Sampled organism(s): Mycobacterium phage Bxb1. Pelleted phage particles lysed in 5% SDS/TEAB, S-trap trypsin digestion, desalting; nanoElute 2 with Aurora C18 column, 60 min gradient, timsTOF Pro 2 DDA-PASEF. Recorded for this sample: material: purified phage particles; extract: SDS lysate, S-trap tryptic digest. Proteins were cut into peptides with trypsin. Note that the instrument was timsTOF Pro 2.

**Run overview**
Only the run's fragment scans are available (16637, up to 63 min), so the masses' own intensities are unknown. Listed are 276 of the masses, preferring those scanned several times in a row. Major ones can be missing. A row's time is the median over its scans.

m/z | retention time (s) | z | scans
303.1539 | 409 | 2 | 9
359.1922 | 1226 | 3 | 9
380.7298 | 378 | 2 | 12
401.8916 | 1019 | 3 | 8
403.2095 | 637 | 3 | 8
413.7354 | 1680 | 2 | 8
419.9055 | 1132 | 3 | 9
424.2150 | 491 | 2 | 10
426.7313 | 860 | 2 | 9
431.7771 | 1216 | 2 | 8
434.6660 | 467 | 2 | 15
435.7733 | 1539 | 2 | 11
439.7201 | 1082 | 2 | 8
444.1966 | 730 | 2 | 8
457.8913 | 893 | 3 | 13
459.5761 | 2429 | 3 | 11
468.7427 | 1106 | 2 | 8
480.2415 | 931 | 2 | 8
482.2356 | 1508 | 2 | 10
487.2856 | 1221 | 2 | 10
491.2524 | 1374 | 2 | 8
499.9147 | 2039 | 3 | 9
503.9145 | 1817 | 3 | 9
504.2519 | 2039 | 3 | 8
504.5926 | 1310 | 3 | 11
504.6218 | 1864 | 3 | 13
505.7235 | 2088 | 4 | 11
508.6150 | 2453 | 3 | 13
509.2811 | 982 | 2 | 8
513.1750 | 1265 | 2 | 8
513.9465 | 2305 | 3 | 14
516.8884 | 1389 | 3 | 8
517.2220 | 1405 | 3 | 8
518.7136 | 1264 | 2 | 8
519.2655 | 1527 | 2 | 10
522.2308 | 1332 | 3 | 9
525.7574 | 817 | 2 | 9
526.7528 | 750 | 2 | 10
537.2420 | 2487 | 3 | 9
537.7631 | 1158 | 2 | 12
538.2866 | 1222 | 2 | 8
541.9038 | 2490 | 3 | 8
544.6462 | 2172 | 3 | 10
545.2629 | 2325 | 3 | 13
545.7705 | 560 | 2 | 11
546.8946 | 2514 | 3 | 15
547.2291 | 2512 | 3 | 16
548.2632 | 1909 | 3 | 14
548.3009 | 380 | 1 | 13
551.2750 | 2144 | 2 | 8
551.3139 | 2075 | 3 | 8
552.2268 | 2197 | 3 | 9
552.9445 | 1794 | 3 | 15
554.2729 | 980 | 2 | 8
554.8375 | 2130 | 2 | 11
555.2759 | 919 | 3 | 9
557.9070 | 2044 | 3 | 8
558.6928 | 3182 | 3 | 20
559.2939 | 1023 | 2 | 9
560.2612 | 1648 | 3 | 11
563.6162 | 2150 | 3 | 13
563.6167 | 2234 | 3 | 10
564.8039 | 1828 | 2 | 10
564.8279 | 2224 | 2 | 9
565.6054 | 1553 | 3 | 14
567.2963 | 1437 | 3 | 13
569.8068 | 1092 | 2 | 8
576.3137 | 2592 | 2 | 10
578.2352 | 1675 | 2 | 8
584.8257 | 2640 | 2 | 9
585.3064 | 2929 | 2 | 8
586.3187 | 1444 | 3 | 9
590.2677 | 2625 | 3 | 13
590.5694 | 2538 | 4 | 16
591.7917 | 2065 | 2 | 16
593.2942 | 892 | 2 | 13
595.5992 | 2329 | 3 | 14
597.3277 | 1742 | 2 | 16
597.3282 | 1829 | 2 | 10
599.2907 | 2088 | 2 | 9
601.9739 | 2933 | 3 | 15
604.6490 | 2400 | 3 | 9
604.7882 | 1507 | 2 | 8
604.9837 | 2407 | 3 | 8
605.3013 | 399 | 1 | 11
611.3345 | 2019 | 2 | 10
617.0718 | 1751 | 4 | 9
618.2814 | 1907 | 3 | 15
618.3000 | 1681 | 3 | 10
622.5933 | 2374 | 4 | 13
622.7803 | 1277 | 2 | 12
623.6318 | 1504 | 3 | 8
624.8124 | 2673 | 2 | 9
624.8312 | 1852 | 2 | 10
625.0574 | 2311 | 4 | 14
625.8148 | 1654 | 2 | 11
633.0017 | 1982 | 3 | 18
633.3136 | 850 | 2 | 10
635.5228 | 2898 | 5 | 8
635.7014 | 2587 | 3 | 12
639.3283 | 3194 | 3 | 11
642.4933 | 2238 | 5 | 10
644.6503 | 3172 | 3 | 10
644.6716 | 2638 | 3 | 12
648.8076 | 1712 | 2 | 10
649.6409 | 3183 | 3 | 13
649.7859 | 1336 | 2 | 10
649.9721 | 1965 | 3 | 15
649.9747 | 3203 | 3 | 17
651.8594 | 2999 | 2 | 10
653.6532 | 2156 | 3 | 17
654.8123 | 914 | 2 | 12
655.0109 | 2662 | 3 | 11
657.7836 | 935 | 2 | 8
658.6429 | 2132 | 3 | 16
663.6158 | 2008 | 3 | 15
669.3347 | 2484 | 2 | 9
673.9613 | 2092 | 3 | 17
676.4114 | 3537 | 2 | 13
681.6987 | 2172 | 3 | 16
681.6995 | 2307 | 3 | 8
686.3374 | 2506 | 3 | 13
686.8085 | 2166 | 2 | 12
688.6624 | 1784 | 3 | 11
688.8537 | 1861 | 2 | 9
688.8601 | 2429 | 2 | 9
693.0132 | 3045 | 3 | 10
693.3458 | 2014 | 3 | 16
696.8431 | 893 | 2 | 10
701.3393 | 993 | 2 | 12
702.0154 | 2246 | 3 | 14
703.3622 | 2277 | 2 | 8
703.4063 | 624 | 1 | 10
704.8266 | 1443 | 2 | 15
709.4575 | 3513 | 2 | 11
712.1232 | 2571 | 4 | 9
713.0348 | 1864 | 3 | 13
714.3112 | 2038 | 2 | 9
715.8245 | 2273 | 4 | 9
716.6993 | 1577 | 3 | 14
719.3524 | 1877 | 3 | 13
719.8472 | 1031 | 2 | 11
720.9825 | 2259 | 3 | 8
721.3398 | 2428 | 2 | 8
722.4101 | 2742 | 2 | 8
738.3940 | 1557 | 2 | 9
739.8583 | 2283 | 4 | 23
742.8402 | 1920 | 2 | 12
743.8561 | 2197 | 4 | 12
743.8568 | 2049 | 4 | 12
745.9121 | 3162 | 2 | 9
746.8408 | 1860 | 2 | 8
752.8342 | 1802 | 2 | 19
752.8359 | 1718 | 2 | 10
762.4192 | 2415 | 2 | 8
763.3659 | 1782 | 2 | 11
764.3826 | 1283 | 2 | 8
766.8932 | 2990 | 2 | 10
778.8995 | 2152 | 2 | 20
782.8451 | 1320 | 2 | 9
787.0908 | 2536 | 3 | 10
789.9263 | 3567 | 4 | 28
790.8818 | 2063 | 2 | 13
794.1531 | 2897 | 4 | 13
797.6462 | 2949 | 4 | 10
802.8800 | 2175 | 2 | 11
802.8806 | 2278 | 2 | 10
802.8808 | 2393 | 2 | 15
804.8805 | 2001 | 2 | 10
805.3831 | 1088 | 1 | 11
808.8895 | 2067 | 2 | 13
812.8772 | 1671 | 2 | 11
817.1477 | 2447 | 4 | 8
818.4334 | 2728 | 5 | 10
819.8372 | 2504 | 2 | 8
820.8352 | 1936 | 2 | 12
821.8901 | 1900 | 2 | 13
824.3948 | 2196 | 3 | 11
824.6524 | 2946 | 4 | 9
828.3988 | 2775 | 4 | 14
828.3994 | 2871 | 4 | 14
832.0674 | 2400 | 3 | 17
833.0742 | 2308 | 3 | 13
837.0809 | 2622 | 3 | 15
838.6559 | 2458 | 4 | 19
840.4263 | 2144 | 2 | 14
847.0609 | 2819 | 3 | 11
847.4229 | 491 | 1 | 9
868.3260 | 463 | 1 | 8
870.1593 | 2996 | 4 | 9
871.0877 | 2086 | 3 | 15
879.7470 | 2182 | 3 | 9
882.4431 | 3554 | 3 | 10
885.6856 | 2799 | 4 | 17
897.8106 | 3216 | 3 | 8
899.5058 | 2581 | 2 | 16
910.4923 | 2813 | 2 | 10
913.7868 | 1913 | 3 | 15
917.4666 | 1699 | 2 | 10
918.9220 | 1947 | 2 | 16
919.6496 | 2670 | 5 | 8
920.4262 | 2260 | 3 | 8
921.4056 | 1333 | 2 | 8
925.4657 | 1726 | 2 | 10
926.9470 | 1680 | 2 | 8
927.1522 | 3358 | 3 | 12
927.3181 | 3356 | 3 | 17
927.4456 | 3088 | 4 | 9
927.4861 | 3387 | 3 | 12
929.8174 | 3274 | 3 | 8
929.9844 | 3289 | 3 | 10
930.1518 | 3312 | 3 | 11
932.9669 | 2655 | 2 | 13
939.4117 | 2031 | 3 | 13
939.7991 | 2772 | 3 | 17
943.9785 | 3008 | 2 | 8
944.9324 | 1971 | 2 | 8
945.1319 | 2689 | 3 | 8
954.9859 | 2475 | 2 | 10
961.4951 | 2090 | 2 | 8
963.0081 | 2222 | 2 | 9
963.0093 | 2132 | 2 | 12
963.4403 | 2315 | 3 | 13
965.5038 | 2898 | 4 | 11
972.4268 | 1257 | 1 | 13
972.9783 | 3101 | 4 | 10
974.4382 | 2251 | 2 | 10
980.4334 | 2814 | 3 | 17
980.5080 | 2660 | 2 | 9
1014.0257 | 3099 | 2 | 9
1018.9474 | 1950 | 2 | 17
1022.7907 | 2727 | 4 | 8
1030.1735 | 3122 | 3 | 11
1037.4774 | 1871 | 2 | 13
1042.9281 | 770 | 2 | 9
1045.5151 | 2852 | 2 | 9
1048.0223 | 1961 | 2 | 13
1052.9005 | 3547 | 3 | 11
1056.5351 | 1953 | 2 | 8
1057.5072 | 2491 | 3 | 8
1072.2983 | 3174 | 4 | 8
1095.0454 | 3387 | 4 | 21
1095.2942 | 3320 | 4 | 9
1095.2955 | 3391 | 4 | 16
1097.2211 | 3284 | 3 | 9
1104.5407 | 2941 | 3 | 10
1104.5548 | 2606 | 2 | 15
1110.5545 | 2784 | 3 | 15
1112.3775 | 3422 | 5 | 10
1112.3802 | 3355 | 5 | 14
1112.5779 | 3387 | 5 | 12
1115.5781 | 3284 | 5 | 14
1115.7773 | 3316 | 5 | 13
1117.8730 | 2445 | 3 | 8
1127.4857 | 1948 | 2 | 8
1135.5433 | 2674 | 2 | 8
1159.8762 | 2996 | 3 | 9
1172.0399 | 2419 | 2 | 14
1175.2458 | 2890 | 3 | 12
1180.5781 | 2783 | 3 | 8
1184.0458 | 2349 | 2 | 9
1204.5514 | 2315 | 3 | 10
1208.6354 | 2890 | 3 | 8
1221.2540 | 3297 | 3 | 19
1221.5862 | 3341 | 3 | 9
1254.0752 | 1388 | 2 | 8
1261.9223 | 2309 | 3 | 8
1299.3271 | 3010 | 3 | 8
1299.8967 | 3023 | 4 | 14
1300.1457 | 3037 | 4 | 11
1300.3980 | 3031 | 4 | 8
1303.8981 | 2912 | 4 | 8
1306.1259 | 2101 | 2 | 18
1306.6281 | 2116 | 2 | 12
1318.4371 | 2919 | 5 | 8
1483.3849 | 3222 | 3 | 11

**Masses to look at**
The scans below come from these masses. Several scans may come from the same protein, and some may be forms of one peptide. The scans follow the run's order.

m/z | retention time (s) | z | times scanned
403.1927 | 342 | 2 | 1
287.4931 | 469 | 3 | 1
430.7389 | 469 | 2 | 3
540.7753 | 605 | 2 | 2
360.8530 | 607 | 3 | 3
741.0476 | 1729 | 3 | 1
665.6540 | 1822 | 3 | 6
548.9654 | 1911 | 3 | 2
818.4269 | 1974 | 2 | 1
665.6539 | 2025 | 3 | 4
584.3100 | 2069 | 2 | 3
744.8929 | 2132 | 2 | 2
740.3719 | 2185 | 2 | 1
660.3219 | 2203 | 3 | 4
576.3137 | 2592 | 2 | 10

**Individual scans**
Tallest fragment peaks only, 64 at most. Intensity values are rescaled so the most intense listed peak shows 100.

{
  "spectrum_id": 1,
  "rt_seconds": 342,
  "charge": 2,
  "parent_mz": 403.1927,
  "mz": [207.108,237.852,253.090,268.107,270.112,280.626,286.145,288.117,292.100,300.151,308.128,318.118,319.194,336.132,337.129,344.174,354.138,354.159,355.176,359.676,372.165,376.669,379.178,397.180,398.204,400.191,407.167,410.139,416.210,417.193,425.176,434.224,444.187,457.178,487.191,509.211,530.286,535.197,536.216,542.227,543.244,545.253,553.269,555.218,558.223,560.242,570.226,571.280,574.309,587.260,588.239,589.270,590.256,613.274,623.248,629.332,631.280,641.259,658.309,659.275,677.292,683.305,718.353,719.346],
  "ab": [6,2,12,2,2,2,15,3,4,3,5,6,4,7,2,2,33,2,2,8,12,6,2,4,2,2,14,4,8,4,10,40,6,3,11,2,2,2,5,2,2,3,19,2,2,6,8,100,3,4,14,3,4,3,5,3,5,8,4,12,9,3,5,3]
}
Sequence: SFHDTAK
Confidence: 0.99
From: Minor tail protein (25, Q9B096)
What each peak is: y(3) 319.194 | y(4) 434.224 | y(5) 571.280 | y(5)++ 286.145 | y(6) 718.353 | y(6)++ 359.676 | b(3) 372.165 | b(4) 487.191 | b(5) 588.239 | b(6) 659.275 | y(4)-H2O 416.210 | y(4)-NH3 417.193 | y(5)-H2O 553.269 | b(3)-H2O 354.159 | b(5)-H2O 570.226 | b(6)-H2O 641.259 | a(3) 344.174 | a(5) 560.242 | a(6) 631.280 | HD internal 253.090 | DTA internal 288.117 | HDT internal 354.138 | HDTA internal 425.176

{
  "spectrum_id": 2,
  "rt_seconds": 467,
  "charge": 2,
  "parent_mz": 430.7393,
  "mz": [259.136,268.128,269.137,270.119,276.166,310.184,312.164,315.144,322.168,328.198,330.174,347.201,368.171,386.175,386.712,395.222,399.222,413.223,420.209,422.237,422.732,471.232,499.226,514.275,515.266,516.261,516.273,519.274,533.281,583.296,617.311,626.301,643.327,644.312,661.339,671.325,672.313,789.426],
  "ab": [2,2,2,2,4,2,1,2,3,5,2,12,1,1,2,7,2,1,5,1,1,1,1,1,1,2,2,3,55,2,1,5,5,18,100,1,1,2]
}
Sequence: AKQWATR
Confidence: 0.99
From: Minor tail protein (25, Q9B096)
What each peak is: y(2) 276.166 | y(3) 347.201 | y(4) 533.281 | y(5) 661.339 | y(6) 789.426 | y(6)++ 395.222 | b(3) 328.198 | b(4) 514.275 | y(2)-NH3 259.136 | y(3)-NH3 330.174 | y(4)-H2O 515.266 | y(4)-NH3 516.261 | y(5)-H2O 643.327 | y(5)-NH3 644.312 | y(5)-H2O++ 322.168 | y(6)-NH3++ 386.712 | b(3)-H2O 310.184 | QW internal 315.144

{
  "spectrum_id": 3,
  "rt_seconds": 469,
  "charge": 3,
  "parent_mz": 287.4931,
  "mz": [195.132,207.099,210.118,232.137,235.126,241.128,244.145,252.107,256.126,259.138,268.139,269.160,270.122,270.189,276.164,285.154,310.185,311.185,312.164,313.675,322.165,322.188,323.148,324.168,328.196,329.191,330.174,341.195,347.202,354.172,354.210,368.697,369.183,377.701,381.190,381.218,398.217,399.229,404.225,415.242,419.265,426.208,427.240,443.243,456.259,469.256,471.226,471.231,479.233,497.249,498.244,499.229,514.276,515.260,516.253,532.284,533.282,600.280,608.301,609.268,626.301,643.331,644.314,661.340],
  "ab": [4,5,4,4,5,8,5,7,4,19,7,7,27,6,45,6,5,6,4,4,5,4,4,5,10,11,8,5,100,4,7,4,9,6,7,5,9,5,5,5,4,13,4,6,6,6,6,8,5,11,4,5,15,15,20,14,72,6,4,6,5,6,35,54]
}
The same neutral mass as scan 2, at another charge and at about the same time. The peaks in common include scan 2's b(3), b(4), y(2), y(3), y(4) and y(5).
Sequence: AKQWATR
Confidence: 0.90
From: Minor tail protein (25, Q9B096)
What each peak is: y(2) 276.164 | y(3) 347.202 | y(4) 533.282 | y(5) 661.340 | b(3) 328.196 | b(4) 514.276 | y(2)-NH3 259.138 | y(3)-H2O 329.191 | y(3)-NH3 330.174 | y(4)-NH3 516.253 | y(5)-H2O 643.331 | y(5)-NH3 644.314 | y(5)-H2O++ 322.165 | b(3)-H2O 310.185 | b(4)-NH3 497.249

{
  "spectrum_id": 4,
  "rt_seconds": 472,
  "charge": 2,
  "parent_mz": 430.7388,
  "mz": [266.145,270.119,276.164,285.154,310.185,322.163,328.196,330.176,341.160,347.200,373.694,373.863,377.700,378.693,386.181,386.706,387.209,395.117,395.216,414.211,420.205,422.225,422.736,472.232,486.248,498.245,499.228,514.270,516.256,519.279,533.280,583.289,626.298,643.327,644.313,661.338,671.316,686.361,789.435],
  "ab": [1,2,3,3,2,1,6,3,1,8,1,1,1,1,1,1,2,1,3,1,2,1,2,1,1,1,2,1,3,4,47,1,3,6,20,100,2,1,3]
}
Same precursor as scan 2 and at about the same time. The peaks in common include scan 2's b(3), b(4), y(2), y(3), y(4), y(5), y(6) and y(6)++.
Sequence: AKQWATR
Confidence: 0.99
From: Minor tail protein (25, Q9B096)
What each peak is: y(2) 276.164 | y(3) 347.200 | y(4) 533.280 | y(5) 661.338 | y(6) 789.435 | y(6)++ 395.216 | b(3) 328.196 | b(4) 514.270 | b(6) 686.361 | y(3)-NH3 330.176 | y(4)-NH3 516.256 | y(5)-H2O 643.327 | y(5)-NH3 644.313 | y(5)-H2O++ 322.163 | y(6)-NH3++ 386.706 | b(3)-H2O 310.185 | parent-NH3++ 422.225 | QWA internal 386.181

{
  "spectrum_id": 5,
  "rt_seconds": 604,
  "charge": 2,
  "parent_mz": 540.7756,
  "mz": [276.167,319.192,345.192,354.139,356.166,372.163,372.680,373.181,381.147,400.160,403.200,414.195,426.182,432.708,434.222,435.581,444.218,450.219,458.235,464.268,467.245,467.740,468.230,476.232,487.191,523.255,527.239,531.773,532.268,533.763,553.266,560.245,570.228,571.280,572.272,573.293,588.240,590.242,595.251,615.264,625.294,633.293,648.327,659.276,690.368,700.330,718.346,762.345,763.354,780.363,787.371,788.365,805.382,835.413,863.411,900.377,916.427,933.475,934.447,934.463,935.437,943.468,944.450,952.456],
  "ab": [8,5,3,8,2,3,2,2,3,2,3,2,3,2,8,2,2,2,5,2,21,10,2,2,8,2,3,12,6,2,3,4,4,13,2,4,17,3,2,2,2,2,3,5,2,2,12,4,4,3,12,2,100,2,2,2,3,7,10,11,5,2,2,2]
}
Relative to scan 1, the neutral mass is about 275.17 Da heavier. The peaks in common include that scan's y(3), y(4), y(5) and y(6). Moved by the same mass: scan 1's b(4) to 762.345 (b(6) here), b(5) to 863.411 (b(7) here), b(6) to 934.447 (b(8) here).
Sequence: FKSFHDTAK
Confidence: 0.99
From: Minor tail protein (25, Q9B096)
What each peak is: y(3) 319.192 | y(4) 434.222 | y(5) 571.280 | y(6) 718.346 | y(7) 805.382 | y(7)++ 403.200 | y(8) 933.475 | y(8)++ 467.245 | b(2) 276.167 | b(6) 762.345 | b(7) 863.411 | b(8) 934.447 | y(5)-H2O 553.266 | y(6)-H2O 700.330 | y(7)-H2O 787.371 | y(7)-NH3 788.365 | y(8)-H2O++ 458.235 | b(3)-H2O 345.192 | b(6)-H2O++ 372.680 | b(8)-H2O 916.427 | parent-H2O++ 531.773 | parent-NH3++ 532.268 | HDT internal 354.139 | SFH internal 372.163 | FHD internal 400.160 | SFHD internal 487.191

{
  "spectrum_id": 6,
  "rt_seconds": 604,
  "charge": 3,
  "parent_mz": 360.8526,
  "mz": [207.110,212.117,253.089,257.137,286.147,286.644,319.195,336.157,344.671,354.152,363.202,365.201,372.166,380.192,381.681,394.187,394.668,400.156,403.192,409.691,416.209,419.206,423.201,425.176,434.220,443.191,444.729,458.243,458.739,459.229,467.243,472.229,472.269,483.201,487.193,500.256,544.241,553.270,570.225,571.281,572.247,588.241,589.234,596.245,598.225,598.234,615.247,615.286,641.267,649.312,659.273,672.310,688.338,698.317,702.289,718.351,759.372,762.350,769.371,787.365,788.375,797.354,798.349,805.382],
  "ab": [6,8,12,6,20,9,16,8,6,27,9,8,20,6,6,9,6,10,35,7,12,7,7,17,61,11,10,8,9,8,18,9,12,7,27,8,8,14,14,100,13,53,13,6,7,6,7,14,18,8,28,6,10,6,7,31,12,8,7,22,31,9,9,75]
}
Same neutral mass as scan 5, at another charge and at about the same time. Recurring here: scan 5's b(6), y(3), y(4), y(5), y(6), y(7), y(7)++ and y(8)++.
Sequence: FKSFHDTAK
Confidence: 0.99
From: Minor tail protein (25, Q9B096)
What each peak is: y(3) 319.195 | y(4) 434.220 | y(5) 571.281 | y(5)++ 286.147 | y(6) 718.351 | y(7) 805.382 | y(7)++ 403.192 | y(8)++ 467.243 | b(3) 363.202 | b(6) 762.350 | b(6)++ 381.681 | y(4)-H2O 416.209 | y(5)-H2O 553.270 | y(7)-H2O 787.365 | y(7)-H2O++ 394.187 | b(7)-H2O++ 423.201 | SFH internal 372.166 | HDTA internal 425.176 | SFHD internal 487.193 | KSFH internal 500.256

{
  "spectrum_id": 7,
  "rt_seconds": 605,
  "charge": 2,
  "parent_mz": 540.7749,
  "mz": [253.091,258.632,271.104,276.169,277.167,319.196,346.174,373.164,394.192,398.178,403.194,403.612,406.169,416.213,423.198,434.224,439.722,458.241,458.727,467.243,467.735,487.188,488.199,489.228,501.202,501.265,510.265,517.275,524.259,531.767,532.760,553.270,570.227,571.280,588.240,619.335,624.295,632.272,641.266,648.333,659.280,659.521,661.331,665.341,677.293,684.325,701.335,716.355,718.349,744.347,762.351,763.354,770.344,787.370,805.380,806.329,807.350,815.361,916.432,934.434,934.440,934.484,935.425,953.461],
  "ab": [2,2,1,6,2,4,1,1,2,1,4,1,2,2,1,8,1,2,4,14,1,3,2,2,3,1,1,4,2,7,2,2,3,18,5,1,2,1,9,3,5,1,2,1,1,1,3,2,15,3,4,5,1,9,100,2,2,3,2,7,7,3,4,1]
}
The same neutral mass as scan 6, at another charge and at about the same time. Recurring here: scan 6's b(6), y(3), y(4), y(5), y(6), y(7), y(7)++ and y(8)++.
Sequence: FKSFHDTAK
Confidence: 0.99
From: Minor tail protein (25, Q9B096)
What each peak is: y(3) 319.196 | y(4) 434.224 | y(5) 571.280 | y(6) 718.349 | y(7) 805.380 | y(7)++ 403.194 | y(8)++ 467.243 | b(2) 276.169 | b(4) 510.265 | b(6) 762.351 | b(8) 934.440 | y(4)-H2O 416.213 | y(5)-H2O 553.270 | y(7)-H2O 787.370 | y(7)-H2O++ 394.192 | y(8)-H2O++ 458.241 | b(3)-NH3 346.174 | b(6)-H2O 744.347 | b(6)-NH3++ 373.164 | b(7)-H2O++ 423.198 | b(8)-H2O 916.432 | parent-H2O++ 531.767 | HD internal 253.091 | SFHD internal 487.188

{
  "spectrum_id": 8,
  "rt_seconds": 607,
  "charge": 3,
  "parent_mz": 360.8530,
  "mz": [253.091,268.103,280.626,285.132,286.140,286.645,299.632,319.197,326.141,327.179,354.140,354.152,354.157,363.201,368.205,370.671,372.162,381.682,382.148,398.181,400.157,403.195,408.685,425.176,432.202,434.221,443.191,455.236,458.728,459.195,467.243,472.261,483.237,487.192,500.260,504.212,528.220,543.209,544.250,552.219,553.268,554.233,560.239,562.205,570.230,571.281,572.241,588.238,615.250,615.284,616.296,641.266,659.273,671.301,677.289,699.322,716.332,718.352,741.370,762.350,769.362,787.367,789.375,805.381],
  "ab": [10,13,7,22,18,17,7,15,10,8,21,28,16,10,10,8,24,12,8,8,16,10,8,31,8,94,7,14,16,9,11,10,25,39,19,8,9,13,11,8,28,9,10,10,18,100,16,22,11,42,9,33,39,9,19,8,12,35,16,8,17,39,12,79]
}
Same neutral mass as scan 5, at another charge and at about the same time. Recurring here: that scan's b(6), y(3), y(4), y(5), y(6), y(7), y(7)++ and y(8)++.
Sequence: FKSFHDTAK
Confidence: 0.99
From: Minor tail protein (25, Q9B096)
What each peak is: y(3) 319.197 | y(4) 434.221 | y(5) 571.281 | y(5)++ 286.140 | y(6) 718.352 | y(7) 805.381 | y(7)++ 403.195 | y(8)++ 467.243 | b(3) 363.201 | b(6) 762.350 | b(6)++ 381.682 | b(7)++ 432.202 | y(5)-H2O 553.268 | y(7)-H2O 787.367 | b(8)-H2O++ 458.728 | HDT internal 354.140 | FHD internal 400.157 | HDTA internal 425.176 | SFHD internal 487.192 | KSFH internal 500.260

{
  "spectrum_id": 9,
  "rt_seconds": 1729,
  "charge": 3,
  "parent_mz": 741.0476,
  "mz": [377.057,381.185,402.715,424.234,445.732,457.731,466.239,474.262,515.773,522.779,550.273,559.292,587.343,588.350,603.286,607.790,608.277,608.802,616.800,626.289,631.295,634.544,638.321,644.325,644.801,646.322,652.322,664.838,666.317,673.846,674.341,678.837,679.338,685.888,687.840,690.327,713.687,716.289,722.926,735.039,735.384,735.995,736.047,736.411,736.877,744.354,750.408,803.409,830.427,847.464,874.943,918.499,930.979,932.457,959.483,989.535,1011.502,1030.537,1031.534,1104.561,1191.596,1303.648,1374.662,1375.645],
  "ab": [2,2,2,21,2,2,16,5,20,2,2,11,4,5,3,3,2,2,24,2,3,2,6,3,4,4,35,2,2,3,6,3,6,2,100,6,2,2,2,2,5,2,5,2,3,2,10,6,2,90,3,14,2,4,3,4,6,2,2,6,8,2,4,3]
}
Sequence: AKHSHEIQVSDAAPYIIGER
Confidence: 0.99
From: Minor tail protein (25, Q9B096)
What each peak is: y(4) 474.262 | y(5) 587.343 | y(6) 750.408 | y(7) 847.464 | y(8) 918.499 | y(9) 989.535 | y(10) 1104.561 | y(11) 1191.596 | y(18)++ 1011.502 | b(4) 424.234 | b(6) 690.327 | b(7) 803.409 | b(8)++ 466.239 | b(9) 1030.537 | b(9)++ 515.773 | b(10)++ 559.292 | b(11)++ 616.800 | b(12) 1303.648 | b(12)++ 652.322 | b(13) 1374.662 | b(13)++ 687.840 | b(17)++ 930.979 | b(18)++ 959.483 | y(7)-NH3 830.427 | b(8)-NH3++ 457.731 | b(11)-H2O++ 607.790 | b(13)-H2O++ 678.837 | parent-H2O+++ 735.039 | b(9) isotope 1031.534

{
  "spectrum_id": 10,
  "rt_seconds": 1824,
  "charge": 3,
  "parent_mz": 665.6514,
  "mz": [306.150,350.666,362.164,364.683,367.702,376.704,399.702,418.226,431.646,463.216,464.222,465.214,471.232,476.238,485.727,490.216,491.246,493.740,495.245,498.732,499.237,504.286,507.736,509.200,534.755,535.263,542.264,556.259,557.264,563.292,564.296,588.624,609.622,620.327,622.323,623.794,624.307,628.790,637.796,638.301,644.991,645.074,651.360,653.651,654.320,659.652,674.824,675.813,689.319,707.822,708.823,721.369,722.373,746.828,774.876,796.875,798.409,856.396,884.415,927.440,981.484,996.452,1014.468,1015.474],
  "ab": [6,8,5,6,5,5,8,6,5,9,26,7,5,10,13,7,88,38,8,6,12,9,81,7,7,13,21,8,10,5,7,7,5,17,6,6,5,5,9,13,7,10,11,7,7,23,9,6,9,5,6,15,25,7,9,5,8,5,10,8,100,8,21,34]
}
Sequence: APHVVFM(ox)ESPYTGIESSK
Confidence: 0.90
From: Minor tail protein (25, Q9B096)
What each peak is: y(6) 620.327 | y(7) 721.369 | y(9) 981.484 | y(9)++ 491.246 | y(10)++ 534.755 | y(16)+++ 609.622 | b(5) 504.286 | b(6) 651.360 | b(7)++ 399.702 | b(8) 927.440 | b(8)++ 464.222 | b(9) 1014.468 | b(9)++ 507.736 | b(10)++ 556.259 | b(11)++ 637.796 | b(9)-H2O 996.452 | b(9)-H2O++ 498.732 | b(11)-H2O++ 628.790 | b(13)-H2O++ 707.822 | parent-H2O+++ 659.652 | b(11)++ isotope 638.301

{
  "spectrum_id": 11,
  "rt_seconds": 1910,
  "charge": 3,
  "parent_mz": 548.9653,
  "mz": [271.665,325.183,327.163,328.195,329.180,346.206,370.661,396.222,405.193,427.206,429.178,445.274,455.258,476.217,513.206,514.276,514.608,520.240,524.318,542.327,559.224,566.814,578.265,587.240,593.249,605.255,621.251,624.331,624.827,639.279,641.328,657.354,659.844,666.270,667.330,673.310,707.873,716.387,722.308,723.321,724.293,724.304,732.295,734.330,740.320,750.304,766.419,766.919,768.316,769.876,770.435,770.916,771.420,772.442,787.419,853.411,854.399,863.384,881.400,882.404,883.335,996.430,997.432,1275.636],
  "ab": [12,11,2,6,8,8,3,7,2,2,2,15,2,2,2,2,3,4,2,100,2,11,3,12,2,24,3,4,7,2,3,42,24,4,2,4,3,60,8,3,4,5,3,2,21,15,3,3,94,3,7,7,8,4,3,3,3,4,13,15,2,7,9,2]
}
Sequence: NVLADSQLTIVC(cam)RR
Confidence: 0.90
From: Minor tail protein (25, Q9B096)
What each peak is: y(9)++ 566.814 | y(10)++ 624.331 | y(11)++ 659.844 | y(12)++ 716.387 | y(6)-NH3 787.419 | y(12)-NH3++ 707.873

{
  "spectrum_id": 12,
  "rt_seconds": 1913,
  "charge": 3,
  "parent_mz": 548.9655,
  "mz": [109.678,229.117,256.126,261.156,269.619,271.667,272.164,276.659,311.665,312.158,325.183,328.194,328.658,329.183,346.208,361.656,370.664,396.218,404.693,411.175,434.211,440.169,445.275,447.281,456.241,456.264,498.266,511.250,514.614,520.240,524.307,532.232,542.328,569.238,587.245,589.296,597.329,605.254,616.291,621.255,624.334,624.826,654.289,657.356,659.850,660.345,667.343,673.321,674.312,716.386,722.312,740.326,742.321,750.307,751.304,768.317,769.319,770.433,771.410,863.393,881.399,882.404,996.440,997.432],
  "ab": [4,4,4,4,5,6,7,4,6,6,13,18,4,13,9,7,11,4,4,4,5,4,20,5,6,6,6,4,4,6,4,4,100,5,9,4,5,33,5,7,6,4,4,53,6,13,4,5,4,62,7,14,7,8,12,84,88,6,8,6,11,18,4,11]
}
Same precursor as scan 11 and at about the same time. Shared peaks include that scan's y(10)++, y(11)++ and y(12)++.
Sequence: NVLADSQLTIVC(cam)RR
Confidence: 0.60
From: Minor tail protein (25, Q9B096), if the peptide is right
What each peak is: y(10)++ 624.334 | y(11)++ 659.850 | y(12)++ 716.386

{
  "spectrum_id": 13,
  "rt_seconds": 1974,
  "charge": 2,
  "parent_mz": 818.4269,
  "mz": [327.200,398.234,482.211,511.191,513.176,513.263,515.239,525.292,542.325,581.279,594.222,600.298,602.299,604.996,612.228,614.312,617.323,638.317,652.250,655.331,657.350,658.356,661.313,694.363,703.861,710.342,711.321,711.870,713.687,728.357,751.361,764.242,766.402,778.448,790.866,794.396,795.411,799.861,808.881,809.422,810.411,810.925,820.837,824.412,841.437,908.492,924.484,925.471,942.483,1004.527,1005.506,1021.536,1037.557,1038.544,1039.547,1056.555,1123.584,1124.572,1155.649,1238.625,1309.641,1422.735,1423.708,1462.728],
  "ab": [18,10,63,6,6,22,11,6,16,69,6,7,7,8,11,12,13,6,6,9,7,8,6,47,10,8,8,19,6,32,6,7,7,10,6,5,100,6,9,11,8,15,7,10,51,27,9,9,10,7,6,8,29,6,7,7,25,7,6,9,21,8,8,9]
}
Sequence: NVLADSQLTIVC(triox)RR
Confidence: 0.85
From: Minor tail protein (25, Q9B096)
What each peak is: y(3) 482.211 | y(4) 581.279 | y(5) 694.363 | y(6) 795.411 | y(7) 908.492 | y(9) 1123.584 | y(10) 1238.625 | y(11) 1309.641 | y(11)++ 655.331 | y(12) 1422.735 | y(12)++ 711.870 | b(3) 327.200 | b(4) 398.234 | b(5) 513.263 | b(6) 600.298 | b(7) 728.357 | b(8) 841.437 | b(9) 942.483 | b(7)-H2O 710.342 | b(7)-NH3 711.321 | b(8)-NH3 824.412 | b(9)-H2O 924.484 | b(9)-NH3 925.471 | b(10)-H2O 1037.557 | b(10)-NH3 1038.544 | parent-H2O++ 809.422 | b(10)-NH3 isotope 1039.547

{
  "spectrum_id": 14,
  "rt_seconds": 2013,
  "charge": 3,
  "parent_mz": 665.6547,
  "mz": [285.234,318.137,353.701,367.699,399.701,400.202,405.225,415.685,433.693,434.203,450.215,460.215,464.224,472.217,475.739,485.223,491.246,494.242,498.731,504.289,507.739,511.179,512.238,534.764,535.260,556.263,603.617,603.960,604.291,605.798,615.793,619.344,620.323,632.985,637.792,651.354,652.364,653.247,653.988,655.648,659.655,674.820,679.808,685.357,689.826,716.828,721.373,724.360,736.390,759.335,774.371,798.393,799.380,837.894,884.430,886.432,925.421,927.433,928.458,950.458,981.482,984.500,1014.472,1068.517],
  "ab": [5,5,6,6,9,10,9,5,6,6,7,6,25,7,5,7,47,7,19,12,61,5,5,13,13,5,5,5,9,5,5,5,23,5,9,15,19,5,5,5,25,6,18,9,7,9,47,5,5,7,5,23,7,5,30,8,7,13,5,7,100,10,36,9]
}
Same precursor as scan 10, but 3 min later. Recurring here: that scan's b(9)++, b(10)++, b(11)++, y(6), y(7), y(9), y(9)++ and y(10)++.
Sequence: APHVVFM(ox)ESPYTGIESSK
Confidence: 0.99
From: Minor tail protein (25, Q9B096)
What each peak is: y(4) 450.215 | y(6) 620.323 | y(7) 721.373 | y(8) 884.430 | y(9) 981.482 | y(9)++ 491.246 | y(10) 1068.517 | y(10)++ 534.764 | b(4) 405.225 | b(5) 504.289 | b(6) 651.354 | b(7) 798.393 | b(7)++ 399.701 | b(8) 927.433 | b(8)++ 464.224 | b(9) 1014.472 | b(9)++ 507.739 | b(10)++ 556.263 | b(11)++ 637.792 | b(13)++ 716.828 | b(15)++ 837.894 | y(8)-NH3++ 434.203 | b(9)-H2O++ 498.731 | parent-H2O+++ 659.655

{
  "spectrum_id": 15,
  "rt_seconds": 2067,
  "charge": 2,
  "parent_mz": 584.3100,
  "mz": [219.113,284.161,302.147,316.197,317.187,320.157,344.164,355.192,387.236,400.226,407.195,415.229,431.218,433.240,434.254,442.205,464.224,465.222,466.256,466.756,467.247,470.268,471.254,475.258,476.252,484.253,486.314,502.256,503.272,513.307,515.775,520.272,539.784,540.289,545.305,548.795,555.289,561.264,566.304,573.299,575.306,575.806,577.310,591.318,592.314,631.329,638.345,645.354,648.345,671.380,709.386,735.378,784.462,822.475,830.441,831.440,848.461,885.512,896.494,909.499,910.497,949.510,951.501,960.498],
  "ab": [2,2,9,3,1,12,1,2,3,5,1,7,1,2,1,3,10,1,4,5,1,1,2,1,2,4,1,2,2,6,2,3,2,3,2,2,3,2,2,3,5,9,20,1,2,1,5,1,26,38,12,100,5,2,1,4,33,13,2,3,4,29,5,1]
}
Sequence: AFTISAIM(ox)AAR
Confidence: 0.99
From: Minor tail protein (25, Q9B096)
What each peak is: y(3) 317.187 | y(4) 464.224 | y(5) 577.310 | y(6) 648.345 | y(7) 735.378 | y(8) 848.461 | y(9) 949.510 | y(9)++ 475.258 | y(10)++ 548.795 | b(2) 219.113 | b(3) 320.157 | b(4) 433.240 | b(5) 520.272 | b(6) 591.318 | y(4)-CH4SO 400.226 | y(5)-CH4SO 513.307 | y(6)-NH3 631.329 | y(7)-CH4SO 671.380 | y(8)-CH4SO 784.462 | y(8)-H2O 830.441 | y(8)-NH3 831.440 | y(9)-CH4SO 885.512 | y(9)-H2O++ 466.256 | y(9)-NH3++ 466.756 | y(10)-H2O++ 539.784 | y(10)-NH3++ 540.289 | b(3)-H2O 302.147 | b(4)-H2O 415.229 | b(5)-H2O 502.256 | b(6)-H2O 573.299 | parent-H2O++ 575.306 | parent-NH3++ 575.806

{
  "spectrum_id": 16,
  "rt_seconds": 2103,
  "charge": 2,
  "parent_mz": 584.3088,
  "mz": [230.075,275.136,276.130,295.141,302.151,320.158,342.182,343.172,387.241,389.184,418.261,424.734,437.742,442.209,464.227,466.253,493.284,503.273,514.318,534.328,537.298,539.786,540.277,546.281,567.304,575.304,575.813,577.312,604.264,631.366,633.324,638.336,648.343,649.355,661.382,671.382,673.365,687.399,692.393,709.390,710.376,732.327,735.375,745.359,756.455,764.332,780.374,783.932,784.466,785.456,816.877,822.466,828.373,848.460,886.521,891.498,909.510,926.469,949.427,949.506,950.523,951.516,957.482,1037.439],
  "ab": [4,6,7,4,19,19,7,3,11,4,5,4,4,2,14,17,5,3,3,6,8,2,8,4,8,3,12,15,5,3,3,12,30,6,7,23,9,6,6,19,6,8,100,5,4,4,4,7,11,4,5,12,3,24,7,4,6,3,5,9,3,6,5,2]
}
The same precursor as scan 15. Shared peaks include that scan's b(3), y(4), y(5), y(6), y(7), y(8) and y(9).
Sequence: AFTISAIM(ox)AAR
Confidence: 0.99
From: Minor tail protein (25, Q9B096)
What each peak is: y(4) 464.227 | y(5) 577.312 | y(6) 648.343 | y(7) 735.375 | y(8) 848.460 | y(8)++ 424.734 | y(9) 949.506 | b(3) 320.158 | y(7)-CH4SO 671.382 | y(8)-CH4SO 784.466 | y(9)-H2O++ 466.253 | y(10)-H2O++ 539.786 | y(10)-NH3++ 540.277 | b(3)-H2O 302.151 | parent-H2O++ 575.304

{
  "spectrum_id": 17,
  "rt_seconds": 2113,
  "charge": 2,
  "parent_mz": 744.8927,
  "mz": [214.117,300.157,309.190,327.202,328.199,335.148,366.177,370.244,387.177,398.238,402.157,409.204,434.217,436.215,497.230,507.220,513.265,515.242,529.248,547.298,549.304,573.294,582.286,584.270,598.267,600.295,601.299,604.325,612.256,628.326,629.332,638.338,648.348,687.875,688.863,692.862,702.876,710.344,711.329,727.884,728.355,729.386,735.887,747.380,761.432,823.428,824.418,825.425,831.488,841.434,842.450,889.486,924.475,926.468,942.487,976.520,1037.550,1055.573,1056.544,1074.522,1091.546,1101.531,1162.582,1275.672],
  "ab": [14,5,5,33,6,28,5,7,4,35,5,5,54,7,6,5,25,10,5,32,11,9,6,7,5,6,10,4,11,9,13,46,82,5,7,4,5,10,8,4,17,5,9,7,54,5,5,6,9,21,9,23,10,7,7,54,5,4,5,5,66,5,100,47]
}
Relative to scan 13, this peptide measures about 147.07 Da lighter. The peaks in common include that scan's b(3), b(4), b(5), b(6), b(7), b(8) and b(9). Shifted by that mass: scan 13's y(3) to 335.148 (y(2) here), y(4) to 434.217 (y(3) here), y(5) to 547.298 (y(4) here), y(6) to 648.348 (y(5) here), y(7) to 761.432 (y(6) here).
Sequence: NVLADSQLTIVC(cam)R
Confidence: 0.99
From: Minor tail protein (25, Q9B096)
What each peak is: y(2) 335.148 | y(3) 434.217 | y(4) 547.298 | y(5) 648.348 | y(6) 761.432 | y(7) 889.486 | y(8) 976.520 | y(9) 1091.546 | y(10) 1162.582 | y(11) 1275.672 | y(11)++ 638.338 | y(12)++ 687.875 | b(2) 214.117 | b(3) 327.202 | b(4) 398.238 | b(5) 513.265 | b(6) 600.295 | b(7) 728.355 | b(8) 841.434 | b(9) 942.487 | b(10) 1055.573 | y(9)-NH3 1074.522 | y(11)-H2O++ 629.332 | b(3)-H2O 309.190 | b(6)-H2O 582.286 | b(7)-H2O 710.344 | b(7)-NH3 711.329 | b(8)-H2O 823.428 | b(8)-NH3 824.418 | b(9)-H2O 924.475 | b(10)-H2O 1037.550 | a(4) 370.244 | parent-H2O++ 735.887 | LAD internal 300.157 | ADSQ internal 402.157

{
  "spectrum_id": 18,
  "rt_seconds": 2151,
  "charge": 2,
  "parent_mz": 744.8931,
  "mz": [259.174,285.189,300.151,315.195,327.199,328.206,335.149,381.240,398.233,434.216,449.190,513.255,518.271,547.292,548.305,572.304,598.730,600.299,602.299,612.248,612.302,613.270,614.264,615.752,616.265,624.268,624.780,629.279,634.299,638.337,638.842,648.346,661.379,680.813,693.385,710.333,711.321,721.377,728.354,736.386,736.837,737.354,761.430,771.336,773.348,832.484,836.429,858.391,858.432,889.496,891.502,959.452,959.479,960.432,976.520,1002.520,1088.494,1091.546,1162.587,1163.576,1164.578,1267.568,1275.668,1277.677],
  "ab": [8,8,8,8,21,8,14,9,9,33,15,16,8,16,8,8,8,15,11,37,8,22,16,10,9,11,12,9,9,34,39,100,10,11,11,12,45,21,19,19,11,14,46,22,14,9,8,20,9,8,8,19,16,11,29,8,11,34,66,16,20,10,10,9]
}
The same precursor as scan 17. Recurring here: scan 17's y(5), y(6), y(7), y(8), y(9), y(10), y(11) and y(11)++.
Sequence: NVLADSQLTIVC(cam)R
Confidence: 0.99
From: Minor tail protein (25, Q9B096)
What each peak is: y(2) 335.149 | y(3) 434.216 | y(5) 648.346 | y(6) 761.430 | y(7) 889.496 | y(8) 976.520 | y(9) 1091.546 | y(10) 1162.587 | y(11) 1275.668 | y(11)++ 638.337 | b(3) 327.199 | b(4) 398.233 | b(6) 600.299 | b(7) 728.354 | b(7)-NH3 711.321 | a(6) 572.304 | parent-NH3++ 736.386 | y(11)++ isotope 638.842

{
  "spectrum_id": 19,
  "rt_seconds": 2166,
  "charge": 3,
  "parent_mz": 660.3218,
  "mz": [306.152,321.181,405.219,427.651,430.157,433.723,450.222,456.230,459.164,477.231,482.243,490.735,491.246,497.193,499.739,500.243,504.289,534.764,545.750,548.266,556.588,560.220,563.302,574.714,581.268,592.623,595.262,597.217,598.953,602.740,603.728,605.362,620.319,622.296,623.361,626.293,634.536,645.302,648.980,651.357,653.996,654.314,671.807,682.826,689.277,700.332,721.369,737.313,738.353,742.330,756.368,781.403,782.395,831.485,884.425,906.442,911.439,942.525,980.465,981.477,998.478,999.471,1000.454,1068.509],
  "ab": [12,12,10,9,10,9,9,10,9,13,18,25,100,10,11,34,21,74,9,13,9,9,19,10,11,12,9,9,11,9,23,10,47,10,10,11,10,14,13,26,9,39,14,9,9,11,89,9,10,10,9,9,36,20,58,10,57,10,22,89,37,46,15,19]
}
Relative to scan 10, the neutral mass is about 15.99 Da lighter. Shared peaks include that scan's b(5), b(6), y(6), y(7), y(9), y(9)++ and y(10)++. Shifted by that mass, divided by the ion's charge: that scan's b(8) to 911.439, b(8)++ to 456.230, b(9) to 998.478, b(9)++ to 499.739, b(10)++ to 548.266.
Sequence: APHVVFMESPYTGIESSK
Confidence: 0.99
From: Minor tail protein (25, Q9B096)
What each peak is: y(3) 321.181 | y(4) 450.222 | y(5) 563.302 | y(6) 620.319 | y(7) 721.369 | y(8) 884.425 | y(9) 981.477 | y(9)++ 491.246 | y(10) 1068.509 | y(10)++ 534.764 | y(13)++ 738.353 | b(3) 306.152 | b(4) 405.219 | b(5) 504.289 | b(6) 651.357 | b(7) 782.395 | b(8) 911.439 | b(8)++ 456.230 | b(9) 998.478 | b(9)++ 499.739 | b(10)++ 548.266 | y(8)-H2O++ 433.723 | y(9)-H2O++ 482.243 | b(9)-H2O 980.465 | b(9)-H2O++ 490.735 | b(14)-H2O++ 756.368 | a(6) 623.361 | parent-H2O+++ 654.314

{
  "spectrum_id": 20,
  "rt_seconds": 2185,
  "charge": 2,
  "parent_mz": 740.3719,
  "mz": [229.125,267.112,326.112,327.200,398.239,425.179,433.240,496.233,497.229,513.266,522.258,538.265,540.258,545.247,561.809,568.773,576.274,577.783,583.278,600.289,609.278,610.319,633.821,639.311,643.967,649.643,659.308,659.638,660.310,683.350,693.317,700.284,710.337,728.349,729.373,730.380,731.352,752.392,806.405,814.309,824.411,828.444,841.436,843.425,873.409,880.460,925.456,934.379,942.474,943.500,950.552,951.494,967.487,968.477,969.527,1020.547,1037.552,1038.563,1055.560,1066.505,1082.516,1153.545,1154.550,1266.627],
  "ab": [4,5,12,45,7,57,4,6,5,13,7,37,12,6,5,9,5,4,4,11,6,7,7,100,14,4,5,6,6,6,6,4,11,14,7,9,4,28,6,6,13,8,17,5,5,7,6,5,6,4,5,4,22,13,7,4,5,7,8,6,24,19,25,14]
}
Relative to scan 17, the neutral mass is about 9.04 Da lighter. Shared peaks include that scan's b(3), b(4), b(5), b(6), b(7), b(8), b(9) and b(10). Shifted by that mass: that scan's y(2) to 326.112, y(3) to 425.179, y(4) to 538.265, y(5) to 639.311, y(6) to 752.392.
Sequence: NVLADSQLTIVC(triox)R
Confidence: 0.90
From: Minor tail protein (25, Q9B096)
What each peak is: y(2) 326.112 | y(3) 425.179 | y(4) 538.265 | y(5) 639.311 | y(6) 752.392 | y(7) 880.460 | y(8) 967.487 | y(9) 1082.516 | y(10) 1153.545 | y(11) 1266.627 | y(11)++ 633.821 | y(12)++ 683.350 | b(3) 327.200 | b(4) 398.239 | b(5) 513.266 | b(6) 600.289 | b(7) 728.349 | b(8) 841.436 | b(9) 942.474 | b(10) 1055.560 | y(10)-NH3++ 568.773 | b(5)-NH3 496.233 | b(6)-NH3 583.278 | b(7)-H2O 710.337 | b(8)-NH3 824.411 | b(9)-NH3 925.456 | b(10)-H2O 1037.552 | b(10)-NH3 1038.563 | y(10) isotope 1154.550

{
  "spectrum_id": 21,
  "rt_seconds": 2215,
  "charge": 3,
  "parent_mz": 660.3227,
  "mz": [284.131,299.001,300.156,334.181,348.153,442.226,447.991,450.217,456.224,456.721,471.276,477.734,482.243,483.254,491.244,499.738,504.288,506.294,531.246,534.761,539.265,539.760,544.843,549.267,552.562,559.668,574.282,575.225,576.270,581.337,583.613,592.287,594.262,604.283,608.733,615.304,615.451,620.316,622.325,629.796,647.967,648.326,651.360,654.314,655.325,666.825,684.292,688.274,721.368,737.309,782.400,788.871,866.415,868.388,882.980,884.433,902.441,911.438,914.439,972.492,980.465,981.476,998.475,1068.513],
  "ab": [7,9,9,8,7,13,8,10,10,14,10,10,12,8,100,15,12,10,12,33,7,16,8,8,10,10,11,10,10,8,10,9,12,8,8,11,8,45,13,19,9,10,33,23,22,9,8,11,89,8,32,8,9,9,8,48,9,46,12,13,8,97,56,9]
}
The same precursor as scan 19. The peaks in common include that scan's y(4), y(6), y(7), y(8), y(9), y(9)++, y(10) and y(10)++.
Sequence: APHVVFMESPYTGIESSK
Confidence: 0.99
From: Minor tail protein (25, Q9B096)
What each peak is: y(4) 450.217 | y(6) 620.316 | y(7) 721.368 | y(8) 884.433 | y(9) 981.476 | y(9)++ 491.244 | y(10) 1068.513 | y(10)++ 534.761 | b(5) 504.288 | b(6) 651.360 | b(7) 782.400 | b(8) 911.438 | b(8)++ 456.224 | b(9) 998.475 | b(9)++ 499.738 | b(11)++ 629.796 | y(8)-H2O 866.415 | y(9)-H2O++ 482.243 | b(9)-H2O 980.465 | b(10)-H2O++ 539.265 | parent-H2O+++ 654.314 | GIE internal 300.156 | SPY internal 348.153

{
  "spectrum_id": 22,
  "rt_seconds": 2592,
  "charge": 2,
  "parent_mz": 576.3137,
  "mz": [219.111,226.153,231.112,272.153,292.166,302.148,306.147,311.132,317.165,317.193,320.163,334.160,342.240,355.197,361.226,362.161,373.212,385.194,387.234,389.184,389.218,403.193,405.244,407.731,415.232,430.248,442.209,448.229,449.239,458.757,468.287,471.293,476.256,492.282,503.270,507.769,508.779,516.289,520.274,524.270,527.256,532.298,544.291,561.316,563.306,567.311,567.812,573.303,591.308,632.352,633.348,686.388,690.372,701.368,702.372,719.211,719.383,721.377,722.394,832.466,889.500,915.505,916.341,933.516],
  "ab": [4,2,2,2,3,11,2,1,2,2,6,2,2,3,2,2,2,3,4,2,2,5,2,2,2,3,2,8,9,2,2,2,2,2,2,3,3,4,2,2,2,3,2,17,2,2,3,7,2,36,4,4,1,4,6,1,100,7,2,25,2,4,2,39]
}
Relative to scan 16, the neutral mass is about 15.99 Da lighter. The peaks in common include that scan's b(3). Moved by the same mass: scan 16's y(4) to 448.229, y(5) to 561.316, y(6) to 632.352, y(7) to 719.383, y(8) to 832.466.
Sequence: AFTISAIMAAR
Confidence: 0.99
From: Minor tail protein (25, Q9B096)
What each peak is: y(3) 317.193 | y(4) 448.229 | y(5) 561.316 | y(6) 632.352 | y(7) 719.383 | y(8) 832.466 | y(9) 933.516 | b(2) 219.111 | b(3) 320.163 | b(5) 520.274 | b(6) 591.308 | y(5)-NH3 544.291 | y(7)-H2O 701.368 | y(8)-H2O++ 407.731 | y(9)-H2O 915.505 | b(3)-H2O 302.148 | b(4)-H2O 415.232 | b(6)-H2O 573.303 | b(7)-H2O 686.388 | a(3) 292.166 | a(5) 492.282 | parent-H2O++ 567.311 | FTIS internal 449.239 | parent-H2O++ isotope 567.812

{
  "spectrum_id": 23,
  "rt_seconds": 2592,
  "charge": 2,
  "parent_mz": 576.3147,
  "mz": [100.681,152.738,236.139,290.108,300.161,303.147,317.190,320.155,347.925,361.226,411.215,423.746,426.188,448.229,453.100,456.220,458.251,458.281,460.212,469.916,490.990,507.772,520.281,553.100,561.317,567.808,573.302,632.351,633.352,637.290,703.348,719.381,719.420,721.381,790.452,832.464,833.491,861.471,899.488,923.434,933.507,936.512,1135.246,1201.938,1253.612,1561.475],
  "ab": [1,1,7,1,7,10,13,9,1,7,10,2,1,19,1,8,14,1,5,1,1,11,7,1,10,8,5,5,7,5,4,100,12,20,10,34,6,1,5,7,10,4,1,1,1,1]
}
Same precursor as scan 22 and at about the same time. Shared peaks include scan 22's b(5), y(3), y(4), y(5), y(6), y(7), y(8) and y(9).
Sequence: AFTISAIMAAR
Confidence: 0.99
From: Minor tail protein (25, Q9B096)
What each peak is: y(3) 317.190 | y(4) 448.229 | y(5) 561.317 | y(6) 632.351 | y(7) 719.381 | y(8) 832.464 | y(9) 933.507 | b(3) 320.155 | b(5) 520.281 | y(3)-NH3 300.161 | y(9)-H2O++ 458.251 | b(6)-H2O 573.302 | parent-NH3++ 567.808

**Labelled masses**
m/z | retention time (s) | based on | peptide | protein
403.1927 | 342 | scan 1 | SFHDTAK | Minor tail protein (Q9B096)
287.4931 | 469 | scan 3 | AKQWATR | Minor tail protein (Q9B096)
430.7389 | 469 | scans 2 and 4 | AKQWATR | Minor tail protein (Q9B096)
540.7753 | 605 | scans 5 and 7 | FKSFHDTAK | Minor tail protein (Q9B096)
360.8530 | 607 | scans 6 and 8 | FKSFHDTAK | Minor tail protein (Q9B096)
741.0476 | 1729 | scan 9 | AKHSHEIQVSDAAPYIIGER | Minor tail protein (Q9B096)
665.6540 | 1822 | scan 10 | APHVVFM(ox)ESPYTGIESSK | Minor tail protein (Q9B096)
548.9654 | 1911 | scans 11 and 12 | NVLADSQLTIVC(cam)RR | Minor tail protein (Q9B096)
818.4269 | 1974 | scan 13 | NVLADSQLTIVC(triox)RR | Minor tail protein (Q9B096)
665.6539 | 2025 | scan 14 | APHVVFM(ox)ESPYTGIESSK | Minor tail protein (Q9B096)
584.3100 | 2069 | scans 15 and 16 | AFTISAIM(ox)AAR | Minor tail protein (Q9B096)
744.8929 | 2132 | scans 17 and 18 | NVLADSQLTIVC(cam)R | Minor tail protein (Q9B096)
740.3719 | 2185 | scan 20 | NVLADSQLTIVC(triox)R | Minor tail protein (Q9B096)
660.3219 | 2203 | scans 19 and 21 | APHVVFMESPYTGIESSK | Minor tail protein (Q9B096)
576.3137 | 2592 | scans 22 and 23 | AFTISAIMAAR | Minor tail protein (Q9B096)

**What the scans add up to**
- Scans 1, 2, 3, 4, 5, 6, 7, 8, 9, 10, 11, 13, 14, 15, 16, 17, 18, 19, 20, 21, 22 and 23: 8 peptides of Minor tail protein (25, Q9B096). These scans cover residues 227-249, 350-367 and 486-523 of its 600 residues. Scan 12 may belong here too.